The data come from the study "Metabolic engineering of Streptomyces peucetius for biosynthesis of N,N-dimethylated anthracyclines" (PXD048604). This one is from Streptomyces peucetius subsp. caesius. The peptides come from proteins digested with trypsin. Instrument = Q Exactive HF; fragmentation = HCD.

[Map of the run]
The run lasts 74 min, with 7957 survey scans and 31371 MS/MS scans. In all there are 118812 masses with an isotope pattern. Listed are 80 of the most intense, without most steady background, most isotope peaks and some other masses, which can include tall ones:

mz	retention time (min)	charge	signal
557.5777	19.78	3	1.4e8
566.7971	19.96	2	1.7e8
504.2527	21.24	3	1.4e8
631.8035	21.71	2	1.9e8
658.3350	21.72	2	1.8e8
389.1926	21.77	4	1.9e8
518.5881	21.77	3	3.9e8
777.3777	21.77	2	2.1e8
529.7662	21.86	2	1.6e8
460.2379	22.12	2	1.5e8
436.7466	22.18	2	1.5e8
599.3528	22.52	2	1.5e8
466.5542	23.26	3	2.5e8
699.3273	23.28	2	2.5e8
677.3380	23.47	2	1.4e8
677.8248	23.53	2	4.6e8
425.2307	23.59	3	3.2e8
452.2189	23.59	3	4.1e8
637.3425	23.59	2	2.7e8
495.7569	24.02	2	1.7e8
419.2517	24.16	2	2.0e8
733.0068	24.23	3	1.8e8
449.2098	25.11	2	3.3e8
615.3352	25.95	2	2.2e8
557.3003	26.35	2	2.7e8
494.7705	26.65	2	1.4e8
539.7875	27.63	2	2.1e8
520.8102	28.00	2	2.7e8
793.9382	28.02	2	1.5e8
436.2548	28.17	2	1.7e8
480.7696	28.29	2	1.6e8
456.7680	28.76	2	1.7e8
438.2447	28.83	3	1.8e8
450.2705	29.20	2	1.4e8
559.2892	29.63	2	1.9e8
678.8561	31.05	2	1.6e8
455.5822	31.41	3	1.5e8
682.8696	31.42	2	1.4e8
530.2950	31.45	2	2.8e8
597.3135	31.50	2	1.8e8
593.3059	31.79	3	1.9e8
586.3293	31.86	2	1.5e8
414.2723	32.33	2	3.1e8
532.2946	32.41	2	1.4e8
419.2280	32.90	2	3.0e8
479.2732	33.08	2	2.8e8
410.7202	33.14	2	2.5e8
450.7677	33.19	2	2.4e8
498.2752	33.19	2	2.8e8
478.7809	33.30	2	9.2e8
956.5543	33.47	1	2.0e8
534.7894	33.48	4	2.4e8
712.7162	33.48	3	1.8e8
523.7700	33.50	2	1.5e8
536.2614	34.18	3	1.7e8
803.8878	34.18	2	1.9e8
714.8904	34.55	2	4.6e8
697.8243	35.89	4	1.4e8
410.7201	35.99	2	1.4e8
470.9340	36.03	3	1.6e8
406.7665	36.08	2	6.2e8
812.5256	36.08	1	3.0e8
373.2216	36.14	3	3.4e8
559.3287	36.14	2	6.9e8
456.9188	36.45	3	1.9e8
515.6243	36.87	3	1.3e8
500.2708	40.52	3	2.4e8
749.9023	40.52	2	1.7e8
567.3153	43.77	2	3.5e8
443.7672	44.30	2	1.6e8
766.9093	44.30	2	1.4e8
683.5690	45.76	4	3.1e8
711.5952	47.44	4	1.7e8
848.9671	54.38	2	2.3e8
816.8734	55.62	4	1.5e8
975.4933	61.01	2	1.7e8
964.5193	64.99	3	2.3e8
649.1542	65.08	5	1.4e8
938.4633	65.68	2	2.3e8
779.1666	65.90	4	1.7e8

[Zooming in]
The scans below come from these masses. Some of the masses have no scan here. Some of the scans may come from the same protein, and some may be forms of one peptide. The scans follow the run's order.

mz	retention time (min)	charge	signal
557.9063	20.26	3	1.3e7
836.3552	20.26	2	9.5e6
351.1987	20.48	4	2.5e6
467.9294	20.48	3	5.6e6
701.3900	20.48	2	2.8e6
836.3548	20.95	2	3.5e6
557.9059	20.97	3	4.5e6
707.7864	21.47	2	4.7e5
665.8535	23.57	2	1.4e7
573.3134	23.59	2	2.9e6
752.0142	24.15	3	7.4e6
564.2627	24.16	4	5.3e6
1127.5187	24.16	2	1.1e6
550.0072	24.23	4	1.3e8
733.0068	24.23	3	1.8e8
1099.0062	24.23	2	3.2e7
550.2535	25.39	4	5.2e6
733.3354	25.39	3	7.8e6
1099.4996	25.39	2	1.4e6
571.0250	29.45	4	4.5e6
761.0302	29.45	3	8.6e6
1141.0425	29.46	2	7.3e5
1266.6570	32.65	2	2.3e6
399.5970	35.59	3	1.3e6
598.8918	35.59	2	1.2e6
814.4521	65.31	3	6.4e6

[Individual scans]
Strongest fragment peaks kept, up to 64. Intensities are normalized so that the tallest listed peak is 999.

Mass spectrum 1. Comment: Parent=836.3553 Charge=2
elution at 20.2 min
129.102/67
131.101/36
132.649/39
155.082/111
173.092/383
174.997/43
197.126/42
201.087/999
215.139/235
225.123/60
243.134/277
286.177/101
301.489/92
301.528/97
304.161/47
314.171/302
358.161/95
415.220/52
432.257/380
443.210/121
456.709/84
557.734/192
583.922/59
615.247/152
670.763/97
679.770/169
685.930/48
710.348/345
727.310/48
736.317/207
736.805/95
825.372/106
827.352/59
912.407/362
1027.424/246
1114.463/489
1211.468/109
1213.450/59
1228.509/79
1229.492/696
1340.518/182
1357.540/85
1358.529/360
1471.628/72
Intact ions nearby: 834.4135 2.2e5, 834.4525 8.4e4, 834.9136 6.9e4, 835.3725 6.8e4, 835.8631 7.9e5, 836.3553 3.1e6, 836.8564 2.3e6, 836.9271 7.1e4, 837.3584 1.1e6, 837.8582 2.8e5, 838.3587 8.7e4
Peptide matches:
- AEIEN(+0.98)SDSDYDREK [99%]
Labelled peaks:
432.257 → y_3
710.348 → y_5
825.372 → y_6
912.407 → y_7
456.709 → y_7^2+
1027.424 → y_8
1114.463 → y_9
557.734 → y_9^2+
1229.492 → y_10
615.247 → y_10^2+
1358.529 → y_11
679.770 → y_11^2+
1471.628 → y_12
736.317 → y_12^2+
201.087 → b_2
314.171 → b_3
443.210 → b_4
129.102 → y_1-H2O
1211.468 → y_10-H2O
1340.518 → y_11-H2O
670.763 → y_11-H2O^2+
727.310 → y_12-H2O^2+
173.092 → a_2
286.177 → a_3
415.220 → a_4
827.352 → precursor-H2O^2+
215.139 → int(EI-CO)
225.123 → int(EI-H2O)
243.134 → int(EI)
358.161 → int(IEN(+0.98))

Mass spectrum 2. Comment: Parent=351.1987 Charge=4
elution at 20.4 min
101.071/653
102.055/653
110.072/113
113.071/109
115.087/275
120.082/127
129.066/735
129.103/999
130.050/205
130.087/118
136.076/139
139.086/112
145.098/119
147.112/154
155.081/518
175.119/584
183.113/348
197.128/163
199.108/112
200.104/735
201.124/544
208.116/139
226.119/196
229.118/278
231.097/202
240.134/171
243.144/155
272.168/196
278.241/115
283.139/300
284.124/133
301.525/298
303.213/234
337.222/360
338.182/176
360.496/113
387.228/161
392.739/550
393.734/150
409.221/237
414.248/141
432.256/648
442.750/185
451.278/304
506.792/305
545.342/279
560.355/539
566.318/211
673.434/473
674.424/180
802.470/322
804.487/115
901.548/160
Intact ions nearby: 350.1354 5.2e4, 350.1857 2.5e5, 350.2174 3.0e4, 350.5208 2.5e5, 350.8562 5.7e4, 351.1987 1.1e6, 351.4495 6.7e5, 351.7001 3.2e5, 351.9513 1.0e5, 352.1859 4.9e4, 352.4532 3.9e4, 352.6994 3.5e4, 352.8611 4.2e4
Peptide matches:
- AGAATEVELKERK [99%]
Labelled peaks:
147.112 → y_1
303.213 → y_2
432.256 → y_3
560.355 → y_4
673.434 → y_5
337.222 → y_5^2+
802.470 → y_6
901.548 → y_7
451.278 → y_7^2+
566.318 → y_9^2+
129.066 → b_2
200.104 → b_3
129.103 → y_1-H2O
130.087 → y_1-NH3
414.248 → y_3-H2O
208.116 → y_3-NH3^2+
272.168 → y_4-NH3^2+
392.739 → y_6-H2O^2+
506.792 → y_8-H2O^2+
101.071 → a_2
201.124 → int(EV-CO)
229.118 → int(EV)
231.097 → int(TE)
102.055 → imm. E

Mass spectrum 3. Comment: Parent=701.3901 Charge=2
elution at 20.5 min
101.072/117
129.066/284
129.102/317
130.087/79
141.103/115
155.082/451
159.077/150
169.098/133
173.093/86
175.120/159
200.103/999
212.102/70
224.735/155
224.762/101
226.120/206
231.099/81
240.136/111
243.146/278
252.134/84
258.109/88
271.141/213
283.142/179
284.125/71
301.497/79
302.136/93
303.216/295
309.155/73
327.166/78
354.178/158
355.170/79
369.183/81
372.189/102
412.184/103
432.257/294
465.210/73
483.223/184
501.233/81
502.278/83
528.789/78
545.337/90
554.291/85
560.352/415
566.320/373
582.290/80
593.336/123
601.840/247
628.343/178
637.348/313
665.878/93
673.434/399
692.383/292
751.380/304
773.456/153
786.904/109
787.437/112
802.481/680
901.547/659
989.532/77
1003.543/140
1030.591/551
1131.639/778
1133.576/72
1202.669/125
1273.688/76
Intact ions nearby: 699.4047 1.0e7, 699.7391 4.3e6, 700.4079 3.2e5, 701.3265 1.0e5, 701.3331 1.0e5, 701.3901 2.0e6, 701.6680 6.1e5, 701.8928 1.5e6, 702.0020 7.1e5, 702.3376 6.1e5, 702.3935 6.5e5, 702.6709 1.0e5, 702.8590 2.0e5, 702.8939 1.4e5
Same neutral mass as scan 2, at another charge and at about the same time. Recurring here: scan 2's b_3, y_2, y_3, y_4, y_5, y_6, y_7 and y_9^2+.
Peptide matches:
- AGAATEVELKERK [99%]
Labelled peaks:
303.216 → y_2
432.257 → y_3
560.352 → y_4
673.434 → y_5
802.481 → y_6
901.547 → y_7
1030.591 → y_8
1131.639 → y_9
566.320 → y_9^2+
1202.669 → y_10
601.840 → y_10^2+
665.878 → y_12^2+
129.066 → b_2
200.103 → b_3
271.141 → b_4
372.189 → b_5
501.233 → b_6
628.343 → b_12^2+
129.102 → y_1-H2O
130.087 → y_1-NH3
593.336 → y_10-NH3^2+
354.178 → b_5-H2O
483.223 → b_6-H2O
582.290 → b_7-H2O
101.072 → a_2
243.146 → a_4
692.383 → precursor-H2O^2+
155.082 → int(AT-H2O)
173.093 → int(AT)
231.099 → int(TE)
284.125 → int(ATE-H2O)
302.136 → int(ATE)

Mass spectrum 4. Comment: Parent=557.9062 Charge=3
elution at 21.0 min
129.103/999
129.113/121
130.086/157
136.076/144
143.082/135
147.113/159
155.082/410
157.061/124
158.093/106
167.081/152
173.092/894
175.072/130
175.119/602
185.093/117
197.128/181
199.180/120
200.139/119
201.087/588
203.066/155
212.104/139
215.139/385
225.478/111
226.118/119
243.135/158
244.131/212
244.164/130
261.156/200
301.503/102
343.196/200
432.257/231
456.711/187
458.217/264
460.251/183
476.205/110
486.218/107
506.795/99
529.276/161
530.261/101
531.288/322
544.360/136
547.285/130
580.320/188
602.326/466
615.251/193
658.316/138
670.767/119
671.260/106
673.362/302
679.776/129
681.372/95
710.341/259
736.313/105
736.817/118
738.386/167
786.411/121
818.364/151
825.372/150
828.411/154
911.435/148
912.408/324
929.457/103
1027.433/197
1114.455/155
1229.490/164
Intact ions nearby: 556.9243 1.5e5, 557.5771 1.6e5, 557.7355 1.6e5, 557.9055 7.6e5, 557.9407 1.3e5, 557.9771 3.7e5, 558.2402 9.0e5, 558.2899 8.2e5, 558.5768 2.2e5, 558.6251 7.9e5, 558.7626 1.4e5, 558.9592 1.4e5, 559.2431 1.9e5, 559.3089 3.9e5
The same neutral mass as scan 1, at another charge. Shared peaks include that scan's y_7, y_7^2+, y_8, y_9, y_10, y_10^2+, y_11^2+ and y_12^2+.
Peptide matches:
- AEIEN(+0.98)SDSDYDREK [98%]
Labelled peaks:
147.113 → y_1
432.257 → y_3
547.285 → y_4
710.341 → y_5
825.372 → y_6
912.408 → y_7
456.711 → y_7^2+
1027.433 → y_8
1114.455 → y_9
1229.490 → y_10
615.251 → y_10^2+
679.776 → y_11^2+
736.313 → y_12^2+
201.087 → b_2
129.103 → y_1-H2O
130.086 → y_1-NH3
529.276 → y_4-H2O
530.261 → y_4-NH3
670.767 → y_11-H2O^2+
671.260 → y_11-NH3^2+
173.092 → a_2
129.113 → imm. R
136.076 → imm. Y
736.817 → y_12^2+ isotope

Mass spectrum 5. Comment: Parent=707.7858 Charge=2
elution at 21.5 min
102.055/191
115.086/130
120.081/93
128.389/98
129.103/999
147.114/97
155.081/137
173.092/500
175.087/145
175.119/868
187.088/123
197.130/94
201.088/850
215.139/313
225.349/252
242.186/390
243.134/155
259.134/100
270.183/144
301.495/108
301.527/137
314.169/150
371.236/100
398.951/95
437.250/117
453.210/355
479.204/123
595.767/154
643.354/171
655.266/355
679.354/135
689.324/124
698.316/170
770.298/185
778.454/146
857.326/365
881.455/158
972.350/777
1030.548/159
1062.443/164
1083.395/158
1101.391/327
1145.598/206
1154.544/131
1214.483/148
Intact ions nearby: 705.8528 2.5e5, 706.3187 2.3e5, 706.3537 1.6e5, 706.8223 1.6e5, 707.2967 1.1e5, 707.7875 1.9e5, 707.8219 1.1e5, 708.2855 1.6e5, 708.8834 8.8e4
Relative to scan 1, the neutral mass is about 257.14 Da lighter. The peaks in common include that scan's b_2 and b_3. Moved by the same mass: scan 1's y_3 to 175.119 (y_1 here), y_5 to 453.210 (y_3 here), y_7 to 655.266 (y_5 here), y_8 to 770.298 (y_6 here), y_9 to 857.326 (y_7 here).
Peptide matches:
- AEIEN(+0.98)SDSDYDR [99%]
Labelled peaks:
175.119 → y_1
453.210 → y_3
655.266 → y_5
770.298 → y_6
857.326 → y_7
972.350 → y_8
1101.391 → y_9
1214.483 → y_10
201.088 → b_2
314.169 → b_3
1083.395 → y_9-H2O
173.092 → a_2
215.139 → int(EI-CO)
243.134 → int(EI)
102.055 → imm. E

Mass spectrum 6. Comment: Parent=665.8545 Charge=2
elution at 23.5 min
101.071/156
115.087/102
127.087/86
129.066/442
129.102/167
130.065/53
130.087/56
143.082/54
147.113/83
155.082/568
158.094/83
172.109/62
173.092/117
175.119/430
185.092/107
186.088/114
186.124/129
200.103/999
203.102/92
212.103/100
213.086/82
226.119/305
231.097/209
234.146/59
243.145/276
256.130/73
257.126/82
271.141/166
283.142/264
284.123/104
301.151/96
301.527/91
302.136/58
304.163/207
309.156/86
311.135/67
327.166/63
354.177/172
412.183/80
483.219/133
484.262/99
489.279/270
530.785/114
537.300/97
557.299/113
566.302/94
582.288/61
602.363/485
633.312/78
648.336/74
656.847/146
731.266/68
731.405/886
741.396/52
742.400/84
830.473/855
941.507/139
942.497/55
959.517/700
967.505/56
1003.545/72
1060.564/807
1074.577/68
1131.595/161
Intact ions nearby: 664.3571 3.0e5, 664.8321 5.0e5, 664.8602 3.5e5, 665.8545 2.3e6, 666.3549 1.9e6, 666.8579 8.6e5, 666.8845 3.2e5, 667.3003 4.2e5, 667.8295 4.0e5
Compared with scan 3, the neutral mass is about 71.07 Da lighter. Recurring here: that scan's b_2, b_3 and b_4. Moved by the same mass: scan 3's y_4 to 489.279 (y_3 here), y_5 to 602.363 (y_4 here), y_6 to 731.405 (y_5 here), y_7 to 830.473 (y_6 here), y_8 to 959.517 (y_7 here).
Peptide matches:
- AGAATEVELK(+57.02)ER [75%]
Labelled peaks:
175.119 → y_1
304.163 → y_2
489.279 → y_3
602.363 → y_4
731.405 → y_5
830.473 → y_6
959.517 → y_7
1060.564 → y_8
530.785 → y_8^2+
1131.595 → y_9
566.302 → y_9^2+
129.066 → b_2
200.103 → b_3
271.141 → b_4
158.094 → y_1-NH3
941.507 → y_7-H2O
942.497 → y_7-NH3
557.299 → y_9-H2O^2+
354.177 → b_5-H2O
483.219 → b_6-H2O
582.288 → b_7-H2O
101.071 → a_2
172.109 → a_3
243.145 → a_4
656.847 → precursor-H2O^2+
115.087 → int(AA-CO)
143.082 → int(AA)
155.082 → int(AT-H2O)
173.092 → int(AT)
203.102 → int(TE-CO)
213.086 → int(TE-H2O)
231.097 → int(TE)
284.123 → int(ATE-H2O)
301.151 → int(GAAT)
302.136 → int(ATE)

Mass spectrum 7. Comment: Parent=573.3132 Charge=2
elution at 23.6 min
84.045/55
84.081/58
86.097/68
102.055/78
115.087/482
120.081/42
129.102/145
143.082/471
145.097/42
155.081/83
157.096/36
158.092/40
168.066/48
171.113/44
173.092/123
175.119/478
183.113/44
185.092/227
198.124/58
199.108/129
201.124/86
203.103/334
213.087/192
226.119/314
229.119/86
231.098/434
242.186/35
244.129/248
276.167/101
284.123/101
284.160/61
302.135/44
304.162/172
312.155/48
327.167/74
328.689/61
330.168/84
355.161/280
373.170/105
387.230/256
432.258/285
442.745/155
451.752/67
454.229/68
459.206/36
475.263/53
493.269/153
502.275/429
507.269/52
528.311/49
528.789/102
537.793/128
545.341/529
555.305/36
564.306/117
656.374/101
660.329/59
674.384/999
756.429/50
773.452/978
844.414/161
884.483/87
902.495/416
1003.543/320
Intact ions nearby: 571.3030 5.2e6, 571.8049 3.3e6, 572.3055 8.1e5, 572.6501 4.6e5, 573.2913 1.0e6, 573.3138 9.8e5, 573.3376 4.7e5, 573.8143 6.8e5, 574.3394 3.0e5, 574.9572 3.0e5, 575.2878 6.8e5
Peptide matches:
- AATEVELKER [99%]
Labelled peaks:
175.119 → y_1
304.162 → y_2
432.258 → y_3
545.341 → y_4
674.384 → y_5
773.452 → y_6
387.230 → y_6^2+
902.495 → y_7
451.752 → y_7^2+
1003.543 → y_8
502.275 → y_8^2+
537.793 → y_9^2+
143.082 → b_2
244.129 → b_3
373.170 → b_4
158.092 → y_1-NH3
528.311 → y_4-NH3
656.374 → y_5-H2O
328.689 → y_5-H2O^2+
756.429 → y_6-NH3
884.483 → y_7-H2O
442.745 → y_7-H2O^2+
493.269 → y_8-H2O^2+
528.789 → y_9-H2O^2+
226.119 → b_3-H2O
355.161 → b_4-H2O
454.229 → b_5-H2O
115.087 → a_2
564.306 → precursor-H2O^2+
145.097 → int(AT-CO)
155.081 → int(AT-H2O)
173.092 → int(AT)
201.124 → int(EV-CO)
203.103 → int(TE-CO)
213.087 → int(TE-H2O)
229.119 → int(EV)
231.098 → int(TE)
242.186 → int(LK)
284.123 → int(ATE-H2O)
302.135 → int(ATE)
312.155 → int(TEV-H2O)
330.168 → int(TEV)
459.206 → int(TEVE)
84.045 → imm. E-H2O
84.081 → imm. K-NH3
86.097 → imm. L/I
102.055 → imm. E

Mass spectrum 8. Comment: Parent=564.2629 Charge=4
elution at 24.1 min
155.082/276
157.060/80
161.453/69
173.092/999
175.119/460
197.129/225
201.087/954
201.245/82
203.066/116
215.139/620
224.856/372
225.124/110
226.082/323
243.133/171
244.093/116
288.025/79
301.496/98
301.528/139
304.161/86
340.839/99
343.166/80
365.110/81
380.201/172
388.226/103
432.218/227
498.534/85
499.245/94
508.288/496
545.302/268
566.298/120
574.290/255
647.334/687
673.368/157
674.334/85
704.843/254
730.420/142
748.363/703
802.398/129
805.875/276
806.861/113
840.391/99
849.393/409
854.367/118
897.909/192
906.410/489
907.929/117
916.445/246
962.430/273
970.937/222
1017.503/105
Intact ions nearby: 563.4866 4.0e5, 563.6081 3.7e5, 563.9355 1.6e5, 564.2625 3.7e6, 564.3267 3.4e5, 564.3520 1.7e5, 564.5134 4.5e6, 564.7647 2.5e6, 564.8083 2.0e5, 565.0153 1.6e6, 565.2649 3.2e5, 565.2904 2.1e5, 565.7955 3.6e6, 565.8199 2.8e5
Relative to scan 4, this peptide measures about 582.33 Da heavier. Recurring here: scan 4's b_2. Shifted by that mass, divided by the ion's charge: scan 4's y_10^2+ to 906.410 (y_14^2+ here), y_11^2+ to 970.937 (y_15^2+ here).
Peptide matches:
- AEIENSDSDYDREK(+57.02)LQER [85%]
Labelled peaks:
175.119 → y_1
304.161 → y_2
432.218 → y_3
545.302 → y_4
730.420 → y_5
508.288 → y_7^2+
647.334 → y_9^2+
704.843 → y_10^2+
748.363 → y_11^2+
499.245 → y_11^3+
805.875 → y_12^2+
849.393 → y_13^2+
906.410 → y_14^2+
970.937 → y_15^2+
201.087 → b_2
840.391 → y_13-H2O^2+
897.909 → y_14-NH3^2+
962.430 → y_15-NH3^2+
173.092 → a_2
203.066 → int(SD)
215.139 → int(EI-CO)
225.124 → int(EI-H2O)
226.082 → int(EN-H2O)
243.133 → int(EI)
244.093 → int(EN)

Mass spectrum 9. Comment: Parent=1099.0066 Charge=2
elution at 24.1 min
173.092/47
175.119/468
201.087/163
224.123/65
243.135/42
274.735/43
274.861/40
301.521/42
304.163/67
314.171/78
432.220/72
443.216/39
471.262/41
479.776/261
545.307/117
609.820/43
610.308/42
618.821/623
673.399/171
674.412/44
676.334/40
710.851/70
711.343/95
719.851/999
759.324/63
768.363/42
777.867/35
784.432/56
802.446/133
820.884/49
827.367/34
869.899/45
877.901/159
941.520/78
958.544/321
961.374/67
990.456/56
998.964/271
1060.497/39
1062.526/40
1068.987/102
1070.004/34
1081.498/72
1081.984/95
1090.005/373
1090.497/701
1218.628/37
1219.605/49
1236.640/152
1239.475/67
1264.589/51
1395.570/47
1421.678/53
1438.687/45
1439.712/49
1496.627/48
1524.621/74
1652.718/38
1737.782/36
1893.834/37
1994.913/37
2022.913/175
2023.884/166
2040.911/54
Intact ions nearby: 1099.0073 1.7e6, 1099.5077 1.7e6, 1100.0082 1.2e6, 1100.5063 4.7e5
Against scan 8, this peptide measures about 57.02 Da lighter. The peaks in common include scan 8's b_2, y_1, y_2, y_3 and y_4. Moved by the same mass, divided by the ion's charge: scan 8's y_5 to 673.399, y_9^2+ to 618.821, y_10^2+ to 676.334, y_11^2+ to 719.851, y_13^2+ to 820.884.
Peptide matches:
- AEIENSDSDYDREKLQER [99%]
Labelled peaks:
175.119 → y_1
304.163 → y_2
432.220 → y_3
545.307 → y_4
673.399 → y_5
802.446 → y_6
958.544 → y_7
1236.640 → y_9
618.821 → y_9^2+
676.334 → y_10^2+
1438.687 → y_11
719.851 → y_11^2+
820.884 → y_13^2+
877.901 → y_14^2+
998.964 → y_16^2+
201.087 → b_2
314.171 → b_3
443.216 → b_4
759.324 → b_7
961.374 → b_9
1239.475 → b_11
1395.570 → b_12
1524.621 → b_13
1652.718 → b_14
1893.834 → b_16
2022.913 → b_17
784.432 → y_6-H2O
941.520 → y_7-NH3
1218.628 → y_9-H2O
1219.605 → y_9-NH3
609.820 → y_9-H2O^2+
610.308 → y_9-NH3^2+
1421.678 → y_11-NH3
710.851 → y_11-H2O^2+
711.343 → y_11-NH3^2+
768.363 → y_12-H2O^2+
1737.782 → y_14-NH3
990.456 → y_16-NH3^2+
173.092 → a_2
1090.005 → precursor-H2O^2+
1090.497 → precursor-NH3^2+
243.135 → int(EI)

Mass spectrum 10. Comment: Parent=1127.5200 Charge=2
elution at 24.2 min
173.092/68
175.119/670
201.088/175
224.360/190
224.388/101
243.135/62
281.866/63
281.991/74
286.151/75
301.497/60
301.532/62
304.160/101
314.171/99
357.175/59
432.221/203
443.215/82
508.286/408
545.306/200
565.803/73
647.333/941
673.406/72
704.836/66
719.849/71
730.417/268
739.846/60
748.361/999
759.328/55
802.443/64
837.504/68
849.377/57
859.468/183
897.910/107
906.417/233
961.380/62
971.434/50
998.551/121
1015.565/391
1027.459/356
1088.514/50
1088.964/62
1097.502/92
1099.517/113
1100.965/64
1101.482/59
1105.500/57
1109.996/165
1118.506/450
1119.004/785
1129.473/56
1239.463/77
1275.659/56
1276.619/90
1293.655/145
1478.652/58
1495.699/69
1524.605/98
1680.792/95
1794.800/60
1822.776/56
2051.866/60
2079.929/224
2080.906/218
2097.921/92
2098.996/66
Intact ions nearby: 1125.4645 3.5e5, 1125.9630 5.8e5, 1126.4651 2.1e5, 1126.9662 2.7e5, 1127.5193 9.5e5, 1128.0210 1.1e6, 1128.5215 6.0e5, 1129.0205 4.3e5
Same neutral mass as scan 8, at another charge and at about the same time. The peaks in common include that scan's y_3, y_4, y_5, y_9^2+, y_10^2+, y_11^2+, y_13^2+ and y_14^2+.
Peptide matches:
- AEIENSDSDYDREK(+57.02)LQER [75%]
Labelled peaks:
175.119 → y_1
304.160 → y_2
432.221 → y_3
545.306 → y_4
730.417 → y_5
859.468 → y_6
1015.565 → y_7
1293.655 → y_9
647.333 → y_9^2+
704.836 → y_10^2+
1495.699 → y_11
748.361 → y_11^2+
849.377 → y_13^2+
906.417 → y_14^2+
1027.459 → y_16^2+
201.088 → b_2
314.171 → b_3
443.215 → b_4
759.328 → b_7
961.380 → b_9
1239.463 → b_11
1524.605 → b_13
1822.776 → b_15
2079.929 → b_17
286.151 → y_2-H2O
998.551 → y_7-NH3
1275.659 → y_9-H2O
1276.619 → y_9-NH3
739.846 → y_11-NH3^2+
1794.800 → y_14-NH3
897.910 → y_14-NH3^2+
173.092 → a_2
1118.506 → precursor-H2O^2+
1119.004 → precursor-NH3^2+
243.135 → int(EI)
357.175 → int(IEN)

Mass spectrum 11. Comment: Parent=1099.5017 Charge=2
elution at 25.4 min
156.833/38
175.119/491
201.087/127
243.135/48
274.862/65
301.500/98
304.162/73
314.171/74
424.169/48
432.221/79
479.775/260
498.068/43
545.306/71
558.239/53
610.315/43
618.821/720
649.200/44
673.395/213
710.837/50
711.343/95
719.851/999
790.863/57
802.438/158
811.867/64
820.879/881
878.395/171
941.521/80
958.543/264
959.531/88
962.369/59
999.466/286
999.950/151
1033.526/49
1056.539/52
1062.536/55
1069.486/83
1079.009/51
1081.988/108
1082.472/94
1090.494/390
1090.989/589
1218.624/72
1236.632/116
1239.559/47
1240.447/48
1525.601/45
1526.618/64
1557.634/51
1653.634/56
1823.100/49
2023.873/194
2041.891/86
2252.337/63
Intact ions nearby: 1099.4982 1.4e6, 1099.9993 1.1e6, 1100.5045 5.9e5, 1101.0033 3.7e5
Against scan 9, the neutral mass is about 0.99 Da heavier. Recurring here: that scan's y_4, y_5, y_6, y_7, y_9, y_9^2+, y_11^2+ and y_13^2+. Shifted by that mass, divided by the ion's charge: that scan's b_11 to 1240.447, b_13 to 1525.601, b_17 to 2023.873, y_14^2+ to 878.395, y_16^2+ to 999.466.
Peptide matches:
- AEIEN(+0.98)SDSDYDREKLQER [99%]
Labelled peaks:
175.119 → y_1
304.162 → y_2
432.221 → y_3
545.306 → y_4
673.395 → y_5
802.438 → y_6
958.543 → y_7
1236.632 → y_9
618.821 → y_9^2+
719.851 → y_11^2+
820.879 → y_13^2+
878.395 → y_14^2+
999.466 → y_16^2+
201.087 → b_2
314.171 → b_3
558.239 → b_5
1240.447 → b_11
1525.601 → b_13
2023.873 → b_17
941.521 → y_7-NH3
1056.539 → y_8-NH3
1218.624 → y_9-H2O
711.343 → y_11-NH3^2+
811.867 → y_13-H2O^2+
1090.494 → precursor-H2O^2+
1090.989 → precursor-NH3^2+
243.135 → int(EI)

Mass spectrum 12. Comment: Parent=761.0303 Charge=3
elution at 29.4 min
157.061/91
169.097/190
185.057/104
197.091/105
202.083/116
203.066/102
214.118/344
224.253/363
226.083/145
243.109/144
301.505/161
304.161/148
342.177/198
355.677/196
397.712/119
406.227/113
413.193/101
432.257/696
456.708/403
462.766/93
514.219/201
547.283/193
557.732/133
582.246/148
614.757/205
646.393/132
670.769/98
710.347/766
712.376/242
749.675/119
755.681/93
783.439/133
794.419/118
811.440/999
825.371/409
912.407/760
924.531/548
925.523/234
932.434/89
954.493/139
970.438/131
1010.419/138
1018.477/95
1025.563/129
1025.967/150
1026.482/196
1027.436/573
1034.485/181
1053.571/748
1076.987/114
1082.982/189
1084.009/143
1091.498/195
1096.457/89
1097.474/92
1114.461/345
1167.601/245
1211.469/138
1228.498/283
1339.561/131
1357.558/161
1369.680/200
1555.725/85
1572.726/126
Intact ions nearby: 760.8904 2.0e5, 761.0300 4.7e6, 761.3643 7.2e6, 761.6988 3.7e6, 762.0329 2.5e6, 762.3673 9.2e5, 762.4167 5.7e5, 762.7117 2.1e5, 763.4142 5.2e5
Against scan 4, the neutral mass is about 609.37 Da heavier. Recurring here: scan 4's y_3, y_4, y_5, y_6, y_7, y_7^2+, y_8 and y_9.
Peptide matches:
- VNQIRAEIENSDSDYDREK [99%]
Labelled peaks:
432.257 → y_3
547.283 → y_4
710.347 → y_5
355.677 → y_5^2+
825.371 → y_6
413.193 → y_6^2+
912.407 → y_7
456.708 → y_7^2+
1027.436 → y_8
514.219 → y_8^2+
1114.461 → y_9
557.732 → y_9^2+
1228.498 → y_10
614.757 → y_10^2+
1357.558 → y_11
970.438 → y_16^2+
1034.485 → y_17^2+
1091.498 → y_18^2+
214.118 → b_2
342.177 → b_3
811.440 → b_7
406.227 → b_7^2+
924.531 → b_8
462.766 → b_8^2+
1053.571 → b_9
1167.601 → b_10
1369.680 → b_12
1010.419 → y_8-NH3
1096.457 → y_9-H2O
1211.469 → y_10-NH3
1339.561 → y_11-H2O
670.769 → y_11-NH3^2+
1025.967 → y_17-NH3^2+
1082.982 → y_18-NH3^2+
197.091 → b_2-NH3
794.419 → b_7-NH3
397.712 → b_7-NH3^2+
185.057 → int(SD-H2O)
202.083 → int(NS)
203.066 → int(SD)
243.109 → int(NQ)

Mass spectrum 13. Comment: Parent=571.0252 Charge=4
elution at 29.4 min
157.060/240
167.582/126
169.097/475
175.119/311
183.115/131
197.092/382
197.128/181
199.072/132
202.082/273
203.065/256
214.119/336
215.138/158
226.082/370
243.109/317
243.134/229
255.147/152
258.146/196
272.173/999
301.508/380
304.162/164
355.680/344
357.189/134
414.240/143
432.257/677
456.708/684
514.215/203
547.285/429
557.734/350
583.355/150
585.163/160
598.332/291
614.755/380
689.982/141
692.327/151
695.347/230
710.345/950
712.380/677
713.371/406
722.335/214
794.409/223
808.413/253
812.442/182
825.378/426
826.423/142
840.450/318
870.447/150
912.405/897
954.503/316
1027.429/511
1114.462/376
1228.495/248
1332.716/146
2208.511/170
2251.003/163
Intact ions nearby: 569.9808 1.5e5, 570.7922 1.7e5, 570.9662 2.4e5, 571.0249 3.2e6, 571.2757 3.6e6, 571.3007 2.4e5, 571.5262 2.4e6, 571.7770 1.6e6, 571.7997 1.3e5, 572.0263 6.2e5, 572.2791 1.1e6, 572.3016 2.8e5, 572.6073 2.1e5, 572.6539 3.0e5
The same neutral mass as scan 12, at another charge and at about the same time. The peaks in common include scan 12's y_7, y_7^2+, y_8, y_8^2+, y_9, y_9^2+, y_10 and y_10^2+.
Peptide matches:
- VNQIRAEIENSDSDYDREK [99%]
Labelled peaks:
432.257 → y_3
547.285 → y_4
710.345 → y_5
355.680 → y_5^2+
825.378 → y_6
912.405 → y_7
456.708 → y_7^2+
1027.429 → y_8
514.215 → y_8^2+
1114.462 → y_9
557.734 → y_9^2+
1228.495 → y_10
614.755 → y_10^2+
689.982 → y_17^3+
214.119 → b_2
258.146 → y_2-H2O
414.240 → y_3-H2O
692.327 → y_5-H2O
197.092 → b_2-NH3
794.409 → b_7-NH3
202.082 → int(NS)
203.065 → int(SD)
215.138 → int(EI-CO)
243.109 → int(NQ)
243.134 → int(EI)
357.189 → int(RAE)

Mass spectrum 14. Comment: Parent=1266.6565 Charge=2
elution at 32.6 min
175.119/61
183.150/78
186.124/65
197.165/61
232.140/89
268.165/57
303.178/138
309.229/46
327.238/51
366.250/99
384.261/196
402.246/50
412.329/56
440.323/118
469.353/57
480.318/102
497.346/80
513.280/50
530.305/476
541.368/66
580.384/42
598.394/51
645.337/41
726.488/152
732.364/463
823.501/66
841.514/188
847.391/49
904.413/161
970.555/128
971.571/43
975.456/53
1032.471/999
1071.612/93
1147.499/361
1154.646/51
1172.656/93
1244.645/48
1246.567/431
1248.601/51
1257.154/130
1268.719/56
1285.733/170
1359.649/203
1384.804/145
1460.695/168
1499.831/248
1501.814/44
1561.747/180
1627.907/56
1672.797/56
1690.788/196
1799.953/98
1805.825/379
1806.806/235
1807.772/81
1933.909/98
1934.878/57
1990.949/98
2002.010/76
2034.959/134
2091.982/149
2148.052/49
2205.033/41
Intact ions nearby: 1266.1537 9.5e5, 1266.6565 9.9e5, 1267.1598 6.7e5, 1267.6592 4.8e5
Peptide matches:
- KVVITKDETTIVDGAGDSDQVQGR picked at isotope +1 [25%]
- KVVITKDETTIVGDAGDSDQVQGR picked at isotope +1 [25%]
The order of two neighbouring residues is in doubt.
Labelled peaks for the leading candidate:
175.119 → y_1
232.140 → y_2
904.413 → y_8
1032.471 → y_10
1990.949 → y_19
2091.982 → y_20
327.238 → b_3
440.323 → b_4
541.368 → b_5
1499.831 → b_14
1627.907 → b_16
309.229 → b_3-H2O
412.329 → a_4
1257.154 → precursor-H2O^2+

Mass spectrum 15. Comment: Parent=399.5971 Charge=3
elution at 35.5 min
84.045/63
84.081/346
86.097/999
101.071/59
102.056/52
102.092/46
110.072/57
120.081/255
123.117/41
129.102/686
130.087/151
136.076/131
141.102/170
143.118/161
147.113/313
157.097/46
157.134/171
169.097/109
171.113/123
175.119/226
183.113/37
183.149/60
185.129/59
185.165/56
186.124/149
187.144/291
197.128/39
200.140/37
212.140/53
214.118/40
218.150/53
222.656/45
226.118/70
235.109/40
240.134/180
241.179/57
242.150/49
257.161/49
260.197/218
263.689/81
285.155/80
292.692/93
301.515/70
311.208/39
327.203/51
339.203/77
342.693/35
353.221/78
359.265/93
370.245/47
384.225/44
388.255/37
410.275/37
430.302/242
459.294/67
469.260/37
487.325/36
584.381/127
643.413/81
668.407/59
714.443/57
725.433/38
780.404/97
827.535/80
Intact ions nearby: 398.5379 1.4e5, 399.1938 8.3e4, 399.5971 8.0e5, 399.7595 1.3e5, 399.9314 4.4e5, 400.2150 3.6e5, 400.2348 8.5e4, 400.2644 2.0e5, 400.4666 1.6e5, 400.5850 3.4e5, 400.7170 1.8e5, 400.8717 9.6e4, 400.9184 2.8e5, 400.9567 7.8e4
Peptide matches:
- (+57.02)-LAKLAGGVAVIK [85%]
Labelled peaks:
147.113 → y_1
260.197 → y_2
359.265 → y_3
430.302 → y_4
643.413 → y_7
827.535 → y_9
171.113 → b_1
242.150 → b_2
370.245 → b_3
668.407 → b_7
129.102 → y_1-H2O
130.087 → y_1-NH3
353.221 → b_3-NH3
143.118 → a_1
214.118 → int(GGV)
285.155 → int(AGGV)
327.203 → int(GVAV)
84.081 → imm. K-NH3
86.097 → imm. L/I

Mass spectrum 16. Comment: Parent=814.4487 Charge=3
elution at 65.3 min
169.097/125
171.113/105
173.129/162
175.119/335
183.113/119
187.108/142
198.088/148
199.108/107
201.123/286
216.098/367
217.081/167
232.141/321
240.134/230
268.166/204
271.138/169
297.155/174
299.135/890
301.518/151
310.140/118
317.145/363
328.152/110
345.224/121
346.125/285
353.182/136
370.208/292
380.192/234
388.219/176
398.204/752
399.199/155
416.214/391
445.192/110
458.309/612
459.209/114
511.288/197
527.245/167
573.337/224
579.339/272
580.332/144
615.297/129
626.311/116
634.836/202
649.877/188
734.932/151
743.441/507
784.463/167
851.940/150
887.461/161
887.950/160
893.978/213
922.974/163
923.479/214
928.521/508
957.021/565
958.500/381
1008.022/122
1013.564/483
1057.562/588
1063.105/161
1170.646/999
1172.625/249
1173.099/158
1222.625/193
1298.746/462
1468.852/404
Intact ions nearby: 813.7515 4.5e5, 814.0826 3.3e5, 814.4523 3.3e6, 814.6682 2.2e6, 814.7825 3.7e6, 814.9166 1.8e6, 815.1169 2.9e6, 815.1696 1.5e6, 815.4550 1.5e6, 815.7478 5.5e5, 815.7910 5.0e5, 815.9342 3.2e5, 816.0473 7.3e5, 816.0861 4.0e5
Peptide matches:
- TGGTVISEEVGLKLENAGLDLLGR [99%]
Labelled peaks:
175.119 → y_1
232.141 → y_2
345.224 → y_3
458.309 → y_4
573.337 → y_5
743.441 → y_7
928.521 → y_9
1057.562 → y_10
1170.646 → y_11
1298.746 → y_12
649.877 → y_12^2+
1468.852 → y_14
734.932 → y_14^2+
784.463 → y_15^2+
957.021 → y_18^2+
1013.564 → y_19^2+
1063.105 → y_20^2+
216.098 → b_3
317.145 → b_4
416.214 → b_5
198.088 → b_3-H2O
299.135 → b_4-H2O
398.204 → b_5-H2O
511.288 → b_6-H2O
388.219 → a_5
171.113 → int(GL)
173.129 → int(TV-CO)
183.113 → int(TV-H2O)
201.123 → int(TV)
217.081 → int(SE)
346.125 → int(SEE)
445.192 → int(SEEV)
459.209 → int(ISEE)

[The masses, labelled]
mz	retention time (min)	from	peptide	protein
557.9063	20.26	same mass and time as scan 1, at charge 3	AEIEN(+0.98)SDSDYDREK	groL
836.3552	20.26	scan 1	AEIEN(+0.98)SDSDYDREK	groL
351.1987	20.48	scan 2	AGAATEVELKERK	groL
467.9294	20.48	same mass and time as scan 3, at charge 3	AGAATEVELKERK	groL
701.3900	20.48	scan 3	AGAATEVELKERK	groL
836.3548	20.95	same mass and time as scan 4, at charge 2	AEIEN(+0.98)SDSDYDREK	groL
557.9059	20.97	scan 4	AEIEN(+0.98)SDSDYDREK	groL
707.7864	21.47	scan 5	AEIEN(+0.98)SDSDYDR	groL
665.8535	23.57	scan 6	AGAATEVELK(+57.02)ER (uncertain)	groL, if the peptide is right
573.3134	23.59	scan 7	AATEVELKER	groL
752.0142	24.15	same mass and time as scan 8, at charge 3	AEIENSDSDYDREK(+57.02)LQER	groL
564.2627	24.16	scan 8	AEIENSDSDYDREK(+57.02)LQER	groL
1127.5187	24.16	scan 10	AEIENSDSDYDREK(+57.02)LQER (uncertain)	groL, if the peptide is right
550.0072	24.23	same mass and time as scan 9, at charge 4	AEIENSDSDYDREKLQER	groL
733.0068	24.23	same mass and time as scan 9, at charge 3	AEIENSDSDYDREKLQER	groL
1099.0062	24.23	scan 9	AEIENSDSDYDREKLQER	groL
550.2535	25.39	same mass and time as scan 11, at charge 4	AEIEN(+0.98)SDSDYDREKLQER	groL
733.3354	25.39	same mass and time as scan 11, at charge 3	AEIEN(+0.98)SDSDYDREKLQER	groL
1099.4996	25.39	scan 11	AEIEN(+0.98)SDSDYDREKLQER	groL
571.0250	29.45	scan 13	VNQIRAEIENSDSDYDREK	groL
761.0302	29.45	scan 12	VNQIRAEIENSDSDYDREK	groL
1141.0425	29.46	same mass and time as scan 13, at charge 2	VNQIRAEIENSDSDYDREK	groL
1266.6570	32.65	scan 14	KVVITKDETTIVDGAGDSDQVQGR picked at isotope +1 (only a guess)	groL, if the peptide is right
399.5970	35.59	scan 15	(+57.02)-LAKLAGGVAVIK	groL
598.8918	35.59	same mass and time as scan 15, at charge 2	(+57.02)-LAKLAGGVAVIK	groL
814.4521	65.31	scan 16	TGGTVISEEVGLKLENAGLDLLGR	groL

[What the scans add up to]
- Scans 1, 2, 3, 4, 5, 7, 8, 9, 11, 12, 13, 15 and 16: 8 peptides of Chaperonin GroEL (groL, A0ABY6I7C9). These scans cover residues 294-317 and 344-391 of its 540 residues. Scans 6, 10 and 14 may belong here too.